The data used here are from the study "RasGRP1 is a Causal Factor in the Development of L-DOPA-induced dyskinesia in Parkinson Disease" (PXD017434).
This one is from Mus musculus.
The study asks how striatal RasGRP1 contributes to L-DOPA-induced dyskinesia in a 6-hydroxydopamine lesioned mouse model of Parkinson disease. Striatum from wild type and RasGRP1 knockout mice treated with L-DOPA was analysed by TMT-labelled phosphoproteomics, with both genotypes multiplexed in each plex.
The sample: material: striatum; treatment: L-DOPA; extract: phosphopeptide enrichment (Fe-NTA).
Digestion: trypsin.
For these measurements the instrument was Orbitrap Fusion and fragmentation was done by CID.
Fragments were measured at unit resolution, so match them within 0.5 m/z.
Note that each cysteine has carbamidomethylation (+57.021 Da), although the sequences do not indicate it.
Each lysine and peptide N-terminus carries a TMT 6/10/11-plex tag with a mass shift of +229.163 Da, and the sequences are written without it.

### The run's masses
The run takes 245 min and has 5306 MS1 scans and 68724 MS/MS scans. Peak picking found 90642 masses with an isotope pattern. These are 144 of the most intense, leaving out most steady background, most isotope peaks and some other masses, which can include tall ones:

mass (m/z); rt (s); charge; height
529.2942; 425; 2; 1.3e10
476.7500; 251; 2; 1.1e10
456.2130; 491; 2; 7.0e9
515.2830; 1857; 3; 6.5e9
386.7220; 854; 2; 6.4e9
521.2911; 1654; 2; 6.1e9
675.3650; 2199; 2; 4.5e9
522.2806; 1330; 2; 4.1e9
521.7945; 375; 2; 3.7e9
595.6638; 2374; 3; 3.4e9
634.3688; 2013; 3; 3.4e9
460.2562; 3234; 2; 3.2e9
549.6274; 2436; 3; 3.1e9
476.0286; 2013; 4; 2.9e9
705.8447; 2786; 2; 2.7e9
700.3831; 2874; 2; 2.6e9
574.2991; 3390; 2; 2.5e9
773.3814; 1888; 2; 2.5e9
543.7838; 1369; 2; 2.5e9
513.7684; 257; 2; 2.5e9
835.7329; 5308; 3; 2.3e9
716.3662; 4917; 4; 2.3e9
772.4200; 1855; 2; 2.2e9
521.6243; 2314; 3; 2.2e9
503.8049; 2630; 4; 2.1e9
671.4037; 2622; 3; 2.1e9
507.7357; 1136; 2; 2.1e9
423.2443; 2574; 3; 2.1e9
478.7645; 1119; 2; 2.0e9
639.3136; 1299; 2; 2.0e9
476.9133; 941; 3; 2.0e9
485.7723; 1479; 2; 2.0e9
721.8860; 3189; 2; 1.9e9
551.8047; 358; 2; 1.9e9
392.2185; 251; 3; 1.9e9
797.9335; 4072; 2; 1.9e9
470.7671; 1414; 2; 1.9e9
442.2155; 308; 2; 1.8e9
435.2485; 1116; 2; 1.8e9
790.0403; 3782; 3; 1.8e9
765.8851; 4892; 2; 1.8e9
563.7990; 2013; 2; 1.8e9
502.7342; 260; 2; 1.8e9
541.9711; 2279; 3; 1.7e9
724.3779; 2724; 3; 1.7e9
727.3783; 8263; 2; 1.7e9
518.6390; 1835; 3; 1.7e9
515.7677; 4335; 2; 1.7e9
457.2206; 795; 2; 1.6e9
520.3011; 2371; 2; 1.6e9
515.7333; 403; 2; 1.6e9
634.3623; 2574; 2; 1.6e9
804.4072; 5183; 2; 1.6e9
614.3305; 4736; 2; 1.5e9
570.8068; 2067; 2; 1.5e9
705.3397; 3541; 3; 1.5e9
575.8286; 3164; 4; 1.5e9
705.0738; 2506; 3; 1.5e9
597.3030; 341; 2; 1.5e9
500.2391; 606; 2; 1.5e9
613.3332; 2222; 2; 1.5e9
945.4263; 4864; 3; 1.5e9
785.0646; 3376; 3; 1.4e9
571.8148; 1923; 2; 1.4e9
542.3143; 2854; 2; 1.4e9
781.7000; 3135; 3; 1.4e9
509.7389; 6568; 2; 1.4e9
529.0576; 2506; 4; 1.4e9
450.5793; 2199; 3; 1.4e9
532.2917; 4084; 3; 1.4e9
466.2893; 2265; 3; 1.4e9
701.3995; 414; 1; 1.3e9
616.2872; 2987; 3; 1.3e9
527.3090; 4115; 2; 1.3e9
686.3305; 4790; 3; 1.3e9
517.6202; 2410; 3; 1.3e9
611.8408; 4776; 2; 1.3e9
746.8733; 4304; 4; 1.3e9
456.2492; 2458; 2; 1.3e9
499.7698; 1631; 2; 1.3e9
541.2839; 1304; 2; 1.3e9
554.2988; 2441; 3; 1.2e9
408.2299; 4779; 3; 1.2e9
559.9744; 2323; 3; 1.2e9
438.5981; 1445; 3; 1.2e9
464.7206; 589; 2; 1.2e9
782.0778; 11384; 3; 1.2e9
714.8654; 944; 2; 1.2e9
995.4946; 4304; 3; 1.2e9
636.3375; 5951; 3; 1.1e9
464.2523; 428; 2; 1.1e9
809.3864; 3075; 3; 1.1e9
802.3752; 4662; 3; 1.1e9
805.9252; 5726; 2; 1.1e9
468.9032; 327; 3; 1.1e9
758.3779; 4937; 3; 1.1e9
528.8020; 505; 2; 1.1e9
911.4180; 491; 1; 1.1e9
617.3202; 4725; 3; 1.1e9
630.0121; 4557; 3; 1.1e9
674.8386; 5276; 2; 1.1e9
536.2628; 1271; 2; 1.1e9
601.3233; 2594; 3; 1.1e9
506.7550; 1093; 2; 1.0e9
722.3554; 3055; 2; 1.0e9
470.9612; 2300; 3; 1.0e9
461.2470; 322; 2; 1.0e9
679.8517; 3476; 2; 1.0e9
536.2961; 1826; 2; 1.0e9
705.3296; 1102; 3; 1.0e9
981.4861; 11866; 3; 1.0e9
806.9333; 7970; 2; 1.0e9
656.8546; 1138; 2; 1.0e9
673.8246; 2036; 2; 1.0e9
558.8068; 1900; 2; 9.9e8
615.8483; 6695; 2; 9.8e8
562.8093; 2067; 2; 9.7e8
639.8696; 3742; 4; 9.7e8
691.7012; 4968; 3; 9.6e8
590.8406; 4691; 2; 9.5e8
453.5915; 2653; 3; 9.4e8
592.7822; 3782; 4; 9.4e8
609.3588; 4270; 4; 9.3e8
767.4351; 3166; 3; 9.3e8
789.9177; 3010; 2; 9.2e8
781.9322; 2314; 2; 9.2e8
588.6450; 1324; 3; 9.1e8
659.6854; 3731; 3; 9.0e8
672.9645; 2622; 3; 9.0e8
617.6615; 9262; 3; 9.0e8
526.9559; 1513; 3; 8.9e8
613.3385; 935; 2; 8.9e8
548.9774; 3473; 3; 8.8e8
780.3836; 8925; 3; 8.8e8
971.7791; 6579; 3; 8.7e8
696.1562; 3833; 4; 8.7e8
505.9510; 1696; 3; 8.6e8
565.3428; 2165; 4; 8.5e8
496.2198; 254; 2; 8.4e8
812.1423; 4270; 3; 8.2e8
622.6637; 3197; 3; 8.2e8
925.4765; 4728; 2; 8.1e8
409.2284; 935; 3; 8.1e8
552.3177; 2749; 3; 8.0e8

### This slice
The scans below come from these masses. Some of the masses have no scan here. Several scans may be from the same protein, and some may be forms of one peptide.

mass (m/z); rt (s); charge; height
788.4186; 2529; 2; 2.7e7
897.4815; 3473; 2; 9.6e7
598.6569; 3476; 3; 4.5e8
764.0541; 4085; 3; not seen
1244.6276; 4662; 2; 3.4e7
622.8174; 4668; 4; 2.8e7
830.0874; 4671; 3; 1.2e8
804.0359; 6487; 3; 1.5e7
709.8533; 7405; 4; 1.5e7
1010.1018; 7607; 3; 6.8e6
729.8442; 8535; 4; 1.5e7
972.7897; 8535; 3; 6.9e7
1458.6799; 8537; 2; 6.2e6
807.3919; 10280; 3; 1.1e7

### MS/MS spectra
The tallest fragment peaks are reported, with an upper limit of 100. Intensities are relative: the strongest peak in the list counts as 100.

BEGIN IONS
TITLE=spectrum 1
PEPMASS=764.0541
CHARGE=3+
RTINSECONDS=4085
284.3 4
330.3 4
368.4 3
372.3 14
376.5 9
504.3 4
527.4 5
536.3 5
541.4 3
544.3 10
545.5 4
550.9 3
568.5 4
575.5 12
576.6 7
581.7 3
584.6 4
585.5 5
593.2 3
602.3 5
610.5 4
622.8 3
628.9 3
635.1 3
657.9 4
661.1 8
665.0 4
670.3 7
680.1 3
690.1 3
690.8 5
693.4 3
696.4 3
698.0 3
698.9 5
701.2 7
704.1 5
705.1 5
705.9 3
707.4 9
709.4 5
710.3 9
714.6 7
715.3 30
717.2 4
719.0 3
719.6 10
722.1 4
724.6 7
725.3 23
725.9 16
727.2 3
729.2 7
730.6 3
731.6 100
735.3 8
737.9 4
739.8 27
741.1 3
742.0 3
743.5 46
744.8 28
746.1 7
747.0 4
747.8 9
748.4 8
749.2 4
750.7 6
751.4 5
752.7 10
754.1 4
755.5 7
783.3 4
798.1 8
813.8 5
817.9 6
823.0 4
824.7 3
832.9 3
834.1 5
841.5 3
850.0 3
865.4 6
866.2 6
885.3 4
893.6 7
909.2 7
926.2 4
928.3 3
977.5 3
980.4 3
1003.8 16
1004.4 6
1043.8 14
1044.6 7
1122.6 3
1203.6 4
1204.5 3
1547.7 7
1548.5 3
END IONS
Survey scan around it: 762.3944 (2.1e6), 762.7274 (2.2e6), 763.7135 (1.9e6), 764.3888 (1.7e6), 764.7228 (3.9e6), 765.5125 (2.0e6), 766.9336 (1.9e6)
Marked peaks: 376.5 [y1]; 575.5 [y3]; 743.5 [y5]; 372.3 [y5^2]; 568.5 [b4]; 1203.6 [b10]; 710.3 [b12^2]; 1547.7 [b13]; 731.6 [prec-98^3]; 1204.5 [b10 M+1]
Best match: GPPSSQGS(ph)PVDTQPAAQK
Assignment confidence: fairly confident
Could also be: none close

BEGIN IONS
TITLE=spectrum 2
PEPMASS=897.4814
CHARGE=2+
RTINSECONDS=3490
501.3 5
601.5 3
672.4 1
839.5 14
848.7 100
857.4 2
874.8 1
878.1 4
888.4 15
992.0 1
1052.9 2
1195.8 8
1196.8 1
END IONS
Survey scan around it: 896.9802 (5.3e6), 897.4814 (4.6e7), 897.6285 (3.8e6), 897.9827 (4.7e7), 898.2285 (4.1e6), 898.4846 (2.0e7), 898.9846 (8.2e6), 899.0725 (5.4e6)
Marked peaks: 501.3 [y5]; 601.5 [b3]; 672.4 [b4]; 1195.8 [b7-98]; 848.7 [prec-98^2]; 888.4 [prec-18^2]; 1196.8 [b7-98 M+1]
Best match: EIEAPKS(ph)PGTAR
Assignment confidence: fairly confident
Could also be: none close

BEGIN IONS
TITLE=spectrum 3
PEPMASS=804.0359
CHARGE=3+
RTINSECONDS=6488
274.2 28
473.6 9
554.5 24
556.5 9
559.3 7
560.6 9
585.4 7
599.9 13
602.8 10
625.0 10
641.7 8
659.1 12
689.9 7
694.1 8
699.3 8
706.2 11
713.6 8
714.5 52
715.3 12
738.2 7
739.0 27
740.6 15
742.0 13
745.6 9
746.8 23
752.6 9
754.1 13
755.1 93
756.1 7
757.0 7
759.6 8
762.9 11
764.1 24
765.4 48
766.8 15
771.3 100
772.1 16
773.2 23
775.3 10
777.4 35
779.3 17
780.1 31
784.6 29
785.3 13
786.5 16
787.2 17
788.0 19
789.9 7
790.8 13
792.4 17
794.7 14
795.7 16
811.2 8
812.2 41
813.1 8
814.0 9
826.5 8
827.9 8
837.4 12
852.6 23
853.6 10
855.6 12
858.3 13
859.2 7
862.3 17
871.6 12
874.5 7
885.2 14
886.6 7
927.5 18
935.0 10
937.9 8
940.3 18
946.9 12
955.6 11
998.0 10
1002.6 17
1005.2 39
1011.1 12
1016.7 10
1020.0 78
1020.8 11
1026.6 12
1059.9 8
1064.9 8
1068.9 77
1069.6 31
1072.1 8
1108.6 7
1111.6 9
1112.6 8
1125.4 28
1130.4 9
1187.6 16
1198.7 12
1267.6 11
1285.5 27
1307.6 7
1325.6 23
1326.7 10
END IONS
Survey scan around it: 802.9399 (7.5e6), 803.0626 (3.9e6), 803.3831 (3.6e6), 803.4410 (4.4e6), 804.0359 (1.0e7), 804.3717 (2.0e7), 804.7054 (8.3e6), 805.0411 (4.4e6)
Marked peaks: 274.2 [y3]; 659.1 [y6]; 787.2 [y7]; 1125.4 [y10]; 699.3 [b4]; 1111.6 [b8]; 1285.5 [b10]; 940.3 [b15^2]; 1005.2 [b16^2]; 1068.9 [b17^2]; 714.5 [b5-98]; 811.2 [b6-98]; 1187.6 [b10-98]; 1020.0 [b17-98^2]; 812.2 [b5 or b13^2]; 771.3 [prec-98^3]; 715.3 [b5-98 M+1]; 1112.6 [b8 M+1]
Best match: SS(ph)QSLPSDSSPQLQQEQPTG
Assignment confidence: tentative
Could also be: S(ph)SQSLPSDSSPQLQQEQPTG (doubtful)

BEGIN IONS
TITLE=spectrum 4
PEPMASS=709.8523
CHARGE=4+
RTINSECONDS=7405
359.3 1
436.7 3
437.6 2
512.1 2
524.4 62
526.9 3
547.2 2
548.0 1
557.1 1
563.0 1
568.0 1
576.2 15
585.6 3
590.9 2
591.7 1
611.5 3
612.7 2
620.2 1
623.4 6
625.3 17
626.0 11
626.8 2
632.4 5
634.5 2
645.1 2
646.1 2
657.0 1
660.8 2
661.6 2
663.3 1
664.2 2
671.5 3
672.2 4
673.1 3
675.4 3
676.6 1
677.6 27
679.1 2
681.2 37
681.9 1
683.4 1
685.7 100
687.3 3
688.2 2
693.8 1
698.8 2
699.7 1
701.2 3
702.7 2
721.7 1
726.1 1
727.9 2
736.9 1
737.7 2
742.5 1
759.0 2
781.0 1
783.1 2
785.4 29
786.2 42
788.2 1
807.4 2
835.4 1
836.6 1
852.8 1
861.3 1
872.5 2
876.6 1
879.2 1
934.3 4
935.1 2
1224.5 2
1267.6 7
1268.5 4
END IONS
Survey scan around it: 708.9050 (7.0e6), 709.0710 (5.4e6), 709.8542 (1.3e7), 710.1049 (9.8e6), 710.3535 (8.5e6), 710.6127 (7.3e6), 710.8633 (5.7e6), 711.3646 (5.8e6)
Marked peaks: 524.4 [y14^3]; 934.3 [y17^2]; 675.4 [b4]; 1267.6 [b9]; 625.3 [b9-18^2]; 785.4 [y14^2 or b5-18]; 685.7 [prec-98^4]; 1268.5 [b9 M+1]
Best match: TSPCQS(ph)PTVPEYSAPSLPIRPSR
Assignment confidence: leaning
Could also be: TS(ph)PCQSPTVPEYSAPSLPIRPSR (doubtful)

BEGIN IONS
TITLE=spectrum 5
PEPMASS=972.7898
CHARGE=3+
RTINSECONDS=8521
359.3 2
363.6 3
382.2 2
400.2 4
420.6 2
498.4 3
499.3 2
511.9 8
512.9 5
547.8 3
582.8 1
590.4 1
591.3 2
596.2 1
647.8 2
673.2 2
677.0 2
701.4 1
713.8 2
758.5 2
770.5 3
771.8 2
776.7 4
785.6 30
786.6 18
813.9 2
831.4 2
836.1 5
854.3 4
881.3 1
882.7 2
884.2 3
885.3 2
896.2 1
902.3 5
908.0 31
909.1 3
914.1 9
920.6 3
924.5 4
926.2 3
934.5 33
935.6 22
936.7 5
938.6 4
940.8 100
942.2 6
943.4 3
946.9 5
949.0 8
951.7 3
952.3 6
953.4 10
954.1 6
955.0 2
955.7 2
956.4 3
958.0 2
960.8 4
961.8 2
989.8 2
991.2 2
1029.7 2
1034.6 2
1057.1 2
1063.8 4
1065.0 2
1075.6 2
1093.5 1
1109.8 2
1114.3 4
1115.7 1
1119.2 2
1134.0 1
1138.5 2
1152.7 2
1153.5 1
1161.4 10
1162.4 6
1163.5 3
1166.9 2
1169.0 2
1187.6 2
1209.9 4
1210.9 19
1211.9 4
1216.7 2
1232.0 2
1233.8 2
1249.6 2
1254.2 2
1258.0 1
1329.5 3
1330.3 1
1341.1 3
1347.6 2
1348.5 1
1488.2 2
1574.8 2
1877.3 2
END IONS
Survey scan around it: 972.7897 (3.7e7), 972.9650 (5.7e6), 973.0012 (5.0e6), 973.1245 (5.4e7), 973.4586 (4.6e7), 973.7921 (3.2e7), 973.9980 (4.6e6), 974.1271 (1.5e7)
Marked peaks: 511.9 [y9^2]; 785.6 [y14^2]; 1347.6 [b9]; 400.2 [b2-98]; 952.3 [b6-98]; 1329.5 [b9-18]; 991.2 [b16-98^2]; 1161.4 [y20^2 or y21-98^2]; 1330.3 [b9-18 M+1]; 1348.5 [b9 M+1]
Best match: TS(ph)PCQS(ph)PTVPEYSAPSLPIRPSR
Assignment confidence: leaning
Could also be: T(ph)SPCQS(ph)PTVPEYSAPSLPIRPSR (doubtful)

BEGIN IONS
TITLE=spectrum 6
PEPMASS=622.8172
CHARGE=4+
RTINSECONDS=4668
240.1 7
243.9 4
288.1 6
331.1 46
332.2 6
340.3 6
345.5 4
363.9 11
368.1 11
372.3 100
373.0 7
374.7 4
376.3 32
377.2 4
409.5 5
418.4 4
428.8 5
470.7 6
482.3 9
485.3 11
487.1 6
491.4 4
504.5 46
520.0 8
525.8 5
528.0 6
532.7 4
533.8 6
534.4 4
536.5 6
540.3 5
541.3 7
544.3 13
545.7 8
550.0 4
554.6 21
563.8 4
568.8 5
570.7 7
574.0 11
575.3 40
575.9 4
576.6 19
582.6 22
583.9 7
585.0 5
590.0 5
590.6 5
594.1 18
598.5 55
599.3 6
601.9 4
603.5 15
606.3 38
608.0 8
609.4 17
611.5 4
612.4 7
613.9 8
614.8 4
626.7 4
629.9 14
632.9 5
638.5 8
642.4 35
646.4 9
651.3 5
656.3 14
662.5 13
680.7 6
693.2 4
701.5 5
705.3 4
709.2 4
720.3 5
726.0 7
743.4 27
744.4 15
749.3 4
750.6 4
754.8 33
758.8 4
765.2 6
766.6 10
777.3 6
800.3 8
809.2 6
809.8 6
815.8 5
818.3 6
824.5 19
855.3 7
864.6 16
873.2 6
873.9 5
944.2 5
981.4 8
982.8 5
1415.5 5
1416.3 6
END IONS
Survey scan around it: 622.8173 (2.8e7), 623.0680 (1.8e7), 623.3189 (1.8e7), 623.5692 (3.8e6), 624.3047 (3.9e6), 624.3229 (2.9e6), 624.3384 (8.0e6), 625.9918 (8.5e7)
Against scan 1, this peptide measures about 198.10 Da heavier. Shared peaks include that scan's y1, y3, y5 and y5^2. Shifted by that mass: that scan's b4 to 766.6 (b6 here).
Marked peaks: 376.3 [y1]; 504.5 [y2]; 575.3 [y3]; 646.4 [y4]; 743.4 [y5]; 372.3 [y5^2]; 544.3 [y8^2]; 642.4 [y10^2]; 726.0 [y11^2]; 754.8 [y12^2]; 331.1 [b1]; 485.3 [b3]; 766.6 [b6]; 981.4 [b8]; 603.5 [b10^2]; 705.3 [y12-98^2]; 554.6 [b10-98^2]; 800.3 [b14-18^2]; 824.5 [b15-98^2]; 864.6 [b15-18^2]; 944.2 [b18-98^2]; 594.1 [y9^2 or b10-18^2]; 598.5 [prec-98^4]; 377.2 [y1 M+1]; 744.4 [y5 M+1]
Best match: TPGPPSSQGS(ph)PVDTQPAAQK
Assignment confidence: fairly confident
Could also be: TPGPPSS(ph)QGSPVDTQPAAQK (doubtful)

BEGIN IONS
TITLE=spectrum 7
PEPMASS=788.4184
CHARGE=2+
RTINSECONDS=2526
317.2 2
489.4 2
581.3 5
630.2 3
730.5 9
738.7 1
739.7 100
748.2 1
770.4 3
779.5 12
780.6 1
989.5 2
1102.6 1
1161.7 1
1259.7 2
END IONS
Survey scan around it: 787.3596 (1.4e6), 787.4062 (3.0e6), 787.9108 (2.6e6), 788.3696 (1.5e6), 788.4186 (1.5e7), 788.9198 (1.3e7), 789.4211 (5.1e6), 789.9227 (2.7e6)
Marked peaks: 489.4 [y2]; 770.4 [y5]; 630.2 [y10^2]; 317.2 [b1]; 1161.7 [y10-98]; 581.3 [y10-98^2]; 989.5 [b9-98]; 1102.6 [b10-98]; 739.7 [prec-98^2]; 779.5 [prec-18^2]
Best match: SPPGGT(ph)HGSLK
Assignment confidence: leaning
Could also be: SPPGGTHGS(ph)LK (doubtful)

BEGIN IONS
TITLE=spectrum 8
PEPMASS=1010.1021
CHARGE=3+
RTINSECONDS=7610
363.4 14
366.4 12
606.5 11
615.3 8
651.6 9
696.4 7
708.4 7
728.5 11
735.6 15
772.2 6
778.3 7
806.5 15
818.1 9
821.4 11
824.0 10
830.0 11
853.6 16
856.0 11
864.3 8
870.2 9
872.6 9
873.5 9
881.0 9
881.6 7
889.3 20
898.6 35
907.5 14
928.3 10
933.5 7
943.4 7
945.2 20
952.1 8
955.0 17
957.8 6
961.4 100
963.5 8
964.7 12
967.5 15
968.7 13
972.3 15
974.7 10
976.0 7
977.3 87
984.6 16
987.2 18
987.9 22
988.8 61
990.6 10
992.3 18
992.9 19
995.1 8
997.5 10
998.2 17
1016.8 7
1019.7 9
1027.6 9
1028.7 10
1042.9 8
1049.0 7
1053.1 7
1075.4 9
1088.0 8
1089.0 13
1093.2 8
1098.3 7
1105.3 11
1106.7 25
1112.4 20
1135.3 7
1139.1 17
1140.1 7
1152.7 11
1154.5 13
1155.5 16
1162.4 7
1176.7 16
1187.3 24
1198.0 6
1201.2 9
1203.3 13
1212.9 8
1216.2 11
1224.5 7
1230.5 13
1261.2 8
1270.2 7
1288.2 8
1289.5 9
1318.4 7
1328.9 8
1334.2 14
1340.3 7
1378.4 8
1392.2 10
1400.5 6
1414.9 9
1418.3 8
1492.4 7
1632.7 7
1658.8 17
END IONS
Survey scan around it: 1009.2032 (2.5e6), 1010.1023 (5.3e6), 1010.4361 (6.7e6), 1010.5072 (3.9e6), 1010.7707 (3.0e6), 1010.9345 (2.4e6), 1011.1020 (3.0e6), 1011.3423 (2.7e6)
Marked peaks: 363.4 [y3]; 606.5 [y6]; 735.6 [y7]; 806.5 [y8]; 907.5 [y9]; 1154.5 [y11]; 728.5 [b5]; 1019.7 [b7]; 1414.9 [b10]; 1658.8 [b12]; 830.0 [b12^2]; 1112.4 [b17^2]; 889.3 [b14-98^2]; 1203.3 [b19-18^2]; 873.5 [b13^2 or b6-18]; 977.3 [prec-98^3]
Best match: AQSVLYQS(ph)DLDESESCTAEDGATSR
Assignment confidence: leaning
Could also be: AQSVLY(ph)QSDLDESESCTAEDGATSR (doubtful); AQSVLYQSDLDES(ph)ESCTAEDGATSR (doubtful)

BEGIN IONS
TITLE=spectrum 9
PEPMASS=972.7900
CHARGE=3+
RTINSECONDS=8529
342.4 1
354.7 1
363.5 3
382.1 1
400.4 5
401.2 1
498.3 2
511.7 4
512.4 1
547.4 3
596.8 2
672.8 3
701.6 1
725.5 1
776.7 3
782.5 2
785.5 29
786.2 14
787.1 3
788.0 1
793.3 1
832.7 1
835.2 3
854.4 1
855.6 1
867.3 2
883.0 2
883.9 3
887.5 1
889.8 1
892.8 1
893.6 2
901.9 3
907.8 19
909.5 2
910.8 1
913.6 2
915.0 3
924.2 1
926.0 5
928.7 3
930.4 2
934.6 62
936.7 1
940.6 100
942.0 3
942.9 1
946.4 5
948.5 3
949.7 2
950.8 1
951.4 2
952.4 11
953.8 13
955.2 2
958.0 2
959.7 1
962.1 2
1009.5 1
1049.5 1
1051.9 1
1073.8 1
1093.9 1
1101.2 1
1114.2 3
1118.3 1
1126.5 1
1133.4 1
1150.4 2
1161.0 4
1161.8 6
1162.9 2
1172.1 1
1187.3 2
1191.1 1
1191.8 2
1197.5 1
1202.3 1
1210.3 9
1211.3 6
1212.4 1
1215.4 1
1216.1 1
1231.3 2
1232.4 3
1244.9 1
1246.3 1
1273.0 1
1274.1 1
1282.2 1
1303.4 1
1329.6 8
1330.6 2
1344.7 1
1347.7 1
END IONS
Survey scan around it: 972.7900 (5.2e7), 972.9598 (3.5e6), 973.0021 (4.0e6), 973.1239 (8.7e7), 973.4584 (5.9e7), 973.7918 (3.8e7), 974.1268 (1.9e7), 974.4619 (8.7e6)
Marked peaks: 547.4 [y10^2]; 835.2 [y15^2]; 1210.3 [y21^2]; 400.4 [b2-98]; 952.4 [b6-98]; 1329.6 [b9-18]; 785.5 [y14^2 or b5-98]; 940.6 [prec-98^3]; 1330.6 [b9-18 M+1]
Best match: TS(ph)PCQS(ph)PTVPEYSAPSLPIRPSR
Assignment confidence: fairly confident
Could also be: T(ph)SPCQS(ph)PTVPEYSAPSLPIRPSR (doubtful)

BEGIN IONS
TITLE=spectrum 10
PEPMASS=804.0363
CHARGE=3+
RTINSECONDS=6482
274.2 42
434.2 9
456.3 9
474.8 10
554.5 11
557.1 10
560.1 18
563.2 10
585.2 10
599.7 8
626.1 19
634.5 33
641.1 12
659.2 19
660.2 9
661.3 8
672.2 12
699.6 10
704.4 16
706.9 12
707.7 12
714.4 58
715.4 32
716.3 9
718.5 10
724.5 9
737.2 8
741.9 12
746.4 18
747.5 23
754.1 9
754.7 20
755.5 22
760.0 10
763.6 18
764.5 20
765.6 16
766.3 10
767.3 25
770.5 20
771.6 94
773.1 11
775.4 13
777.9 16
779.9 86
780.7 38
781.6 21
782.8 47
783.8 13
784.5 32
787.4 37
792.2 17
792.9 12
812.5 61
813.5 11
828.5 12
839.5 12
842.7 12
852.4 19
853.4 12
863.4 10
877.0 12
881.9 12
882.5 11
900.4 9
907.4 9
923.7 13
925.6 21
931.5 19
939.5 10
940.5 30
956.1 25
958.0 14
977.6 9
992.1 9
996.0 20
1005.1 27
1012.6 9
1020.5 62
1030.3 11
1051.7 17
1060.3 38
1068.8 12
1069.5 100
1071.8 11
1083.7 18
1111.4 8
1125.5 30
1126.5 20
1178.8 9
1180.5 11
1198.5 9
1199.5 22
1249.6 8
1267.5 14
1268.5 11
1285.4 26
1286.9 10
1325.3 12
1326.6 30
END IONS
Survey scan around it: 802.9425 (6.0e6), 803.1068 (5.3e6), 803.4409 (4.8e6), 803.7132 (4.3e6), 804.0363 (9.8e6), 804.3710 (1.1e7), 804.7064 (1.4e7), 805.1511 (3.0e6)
Marked peaks: 274.2 [y3]; 659.2 [y6]; 787.4 [y7]; 900.4 [y8]; 1125.5 [y10]; 1111.4 [b8]; 1198.5 [b9]; 812.5 [b13^2]; 940.5 [b15^2]; 1005.1 [b16^2]; 714.4 [b5-98]; 1180.5 [b9-18]; 1267.5 [b10-18]; 634.5 [b10-18^2]; 706.9 [b12-98^2]; 763.6 [b13-98^2]; 956.1 [b16-98^2]; 771.6 [prec-98^3]; 660.2 [y6 M+1]; 715.4 [b5-98 M+1]; 1126.5 [y10 M+1]; 1268.5 [b10-18 M+1]
Best match: SS(ph)QSLPSDSSPQLQQEQPTG
Assignment confidence: doubtful
Could also be: SSQS(ph)LPSDSSPQLQQEQPTG (doubtful); SSQSLPS(ph)DSSPQLQQEQPTG (doubtful); S(ph)SQSLPSDSSPQLQQEQPTG (doubtful)

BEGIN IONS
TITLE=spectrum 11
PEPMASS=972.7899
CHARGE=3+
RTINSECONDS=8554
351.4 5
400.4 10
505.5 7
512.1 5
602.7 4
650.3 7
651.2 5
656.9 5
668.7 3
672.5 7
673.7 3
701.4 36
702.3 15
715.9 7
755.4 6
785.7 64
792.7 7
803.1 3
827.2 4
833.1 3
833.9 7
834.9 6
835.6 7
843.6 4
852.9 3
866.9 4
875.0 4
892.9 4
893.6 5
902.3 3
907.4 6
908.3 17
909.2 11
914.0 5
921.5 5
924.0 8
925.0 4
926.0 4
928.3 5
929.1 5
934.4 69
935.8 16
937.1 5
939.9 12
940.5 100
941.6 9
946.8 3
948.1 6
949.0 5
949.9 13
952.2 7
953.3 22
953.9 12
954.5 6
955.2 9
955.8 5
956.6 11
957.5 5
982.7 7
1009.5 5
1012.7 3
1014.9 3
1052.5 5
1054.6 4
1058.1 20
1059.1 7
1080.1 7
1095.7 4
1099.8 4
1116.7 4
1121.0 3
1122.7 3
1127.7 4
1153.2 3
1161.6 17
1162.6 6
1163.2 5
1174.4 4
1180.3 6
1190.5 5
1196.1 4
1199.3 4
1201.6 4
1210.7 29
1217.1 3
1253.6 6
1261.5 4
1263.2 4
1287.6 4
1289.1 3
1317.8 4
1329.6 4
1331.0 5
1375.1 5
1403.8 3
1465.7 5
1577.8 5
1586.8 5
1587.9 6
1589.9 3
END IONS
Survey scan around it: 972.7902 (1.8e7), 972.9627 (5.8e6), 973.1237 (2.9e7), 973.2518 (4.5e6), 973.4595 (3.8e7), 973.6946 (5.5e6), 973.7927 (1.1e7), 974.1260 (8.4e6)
Marked peaks: 672.5 [y12^2]; 785.7 [y14^2]; 934.4 [y17^2]; 1161.6 [y20^2]; 755.4 [b4]; 400.4 [b2-98]; 940.5 [prec-98^3]
Best match: TS(ph)PCQS(ph)PTVPEYSAPSLPIRPSR
Assignment confidence: leaning
Could also be: T(ph)SPCQS(ph)PTVPEYSAPSLPIRPSR (doubtful)

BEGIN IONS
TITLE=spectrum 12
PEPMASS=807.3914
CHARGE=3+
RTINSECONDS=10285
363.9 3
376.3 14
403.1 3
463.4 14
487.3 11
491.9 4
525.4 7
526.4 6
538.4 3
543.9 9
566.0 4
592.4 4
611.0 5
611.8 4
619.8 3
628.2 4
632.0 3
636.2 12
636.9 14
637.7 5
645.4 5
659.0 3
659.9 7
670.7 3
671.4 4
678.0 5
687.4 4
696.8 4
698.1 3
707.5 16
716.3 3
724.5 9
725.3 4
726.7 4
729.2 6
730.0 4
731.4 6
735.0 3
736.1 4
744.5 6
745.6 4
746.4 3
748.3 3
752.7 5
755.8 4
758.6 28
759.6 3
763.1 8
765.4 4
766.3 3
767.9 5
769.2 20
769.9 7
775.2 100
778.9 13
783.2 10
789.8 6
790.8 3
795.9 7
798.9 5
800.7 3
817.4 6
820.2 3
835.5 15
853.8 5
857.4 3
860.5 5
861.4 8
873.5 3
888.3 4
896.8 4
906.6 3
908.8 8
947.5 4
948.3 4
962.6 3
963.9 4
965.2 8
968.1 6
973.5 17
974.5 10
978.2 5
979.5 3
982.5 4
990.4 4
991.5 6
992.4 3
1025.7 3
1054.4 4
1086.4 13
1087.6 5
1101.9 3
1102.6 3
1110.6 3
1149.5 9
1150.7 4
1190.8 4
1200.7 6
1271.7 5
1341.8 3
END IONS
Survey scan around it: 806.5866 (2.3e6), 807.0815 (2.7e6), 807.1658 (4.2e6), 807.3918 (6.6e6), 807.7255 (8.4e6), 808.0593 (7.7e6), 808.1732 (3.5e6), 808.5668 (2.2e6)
Marked peaks: 376.3 [y1]; 463.4 [y2]; 707.5 [y4]; 835.5 [y5]; 982.5 [y6]; 1149.5 [y7]; 724.5 [y10^2]; 860.5 [b6]; 973.5 [b7]; 487.3 [b7^2]; 1086.4 [b8]; 543.9 [b8^2]; 1200.7 [b9]; 1271.7 [b10]; 636.2 [b10^2]; 775.2 [prec-98^3]; 974.5 [b7 M+1]; 1087.6 [b8 M+1]; 1150.7 [y7 M+1]
Best match: SAEDLDLLNAS(ph)FQDESK
Assignment confidence: confident
Could also be: none close

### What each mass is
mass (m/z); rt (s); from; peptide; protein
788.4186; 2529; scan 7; SPPGGT(ph)HGSLK (site uncertain); Adgrl1
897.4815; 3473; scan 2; EIEAPKS(ph)PGTAR; Synj1
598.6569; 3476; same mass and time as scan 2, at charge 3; EIEAPKS(ph)PGTAR; Synj1
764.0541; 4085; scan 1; GPPSSQGS(ph)PVDTQPAAQK; Synj1
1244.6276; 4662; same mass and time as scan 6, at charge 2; TPGPPSSQGS(ph)PVDTQPAAQK (site uncertain); Synj1
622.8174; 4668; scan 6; TPGPPSSQGS(ph)PVDTQPAAQK (site uncertain); Synj1
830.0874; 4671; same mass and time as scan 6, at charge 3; TPGPPSSQGS(ph)PVDTQPAAQK (site uncertain); Synj1
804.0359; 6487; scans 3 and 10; SS(ph)QSLPSDSSPQLQQEQPTG (site uncertain); Synj1
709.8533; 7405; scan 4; TSPCQS(ph)PTVPEYSAPSLPIRPSR (site uncertain); Synj1
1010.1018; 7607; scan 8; AQSVLYQS(ph)DLDESESCTAEDGATSR (site uncertain); Adgrl1
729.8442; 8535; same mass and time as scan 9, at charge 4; TS(ph)PCQS(ph)PTVPEYSAPSLPIRPSR (site uncertain); Synj1
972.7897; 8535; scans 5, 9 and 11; TS(ph)PCQS(ph)PTVPEYSAPSLPIRPSR (site uncertain); Synj1
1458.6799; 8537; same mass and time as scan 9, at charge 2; TS(ph)PCQS(ph)PTVPEYSAPSLPIRPSR (site uncertain); Synj1
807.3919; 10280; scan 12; SAEDLDLLNAS(ph)FQDESK; Synj1

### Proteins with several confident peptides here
- Scans 1, 2, 3, 4, 5, 6, 9, 10, 11 and 12: 6 peptides of Synaptojanin-1 (Synj1, Q8CHC4). These scans cover residues 820-836, 1048-1070, 1075-1094, 1154-1165 and 1290-1309 of its 1574 residues.
- Scans 7 and 8: 2 peptides of Adhesion G protein-coupled receptor L1 (Adgrl1, Q80TR1). These scans cover residues 1115-1125 and 1341-1365 of its 1466 residues.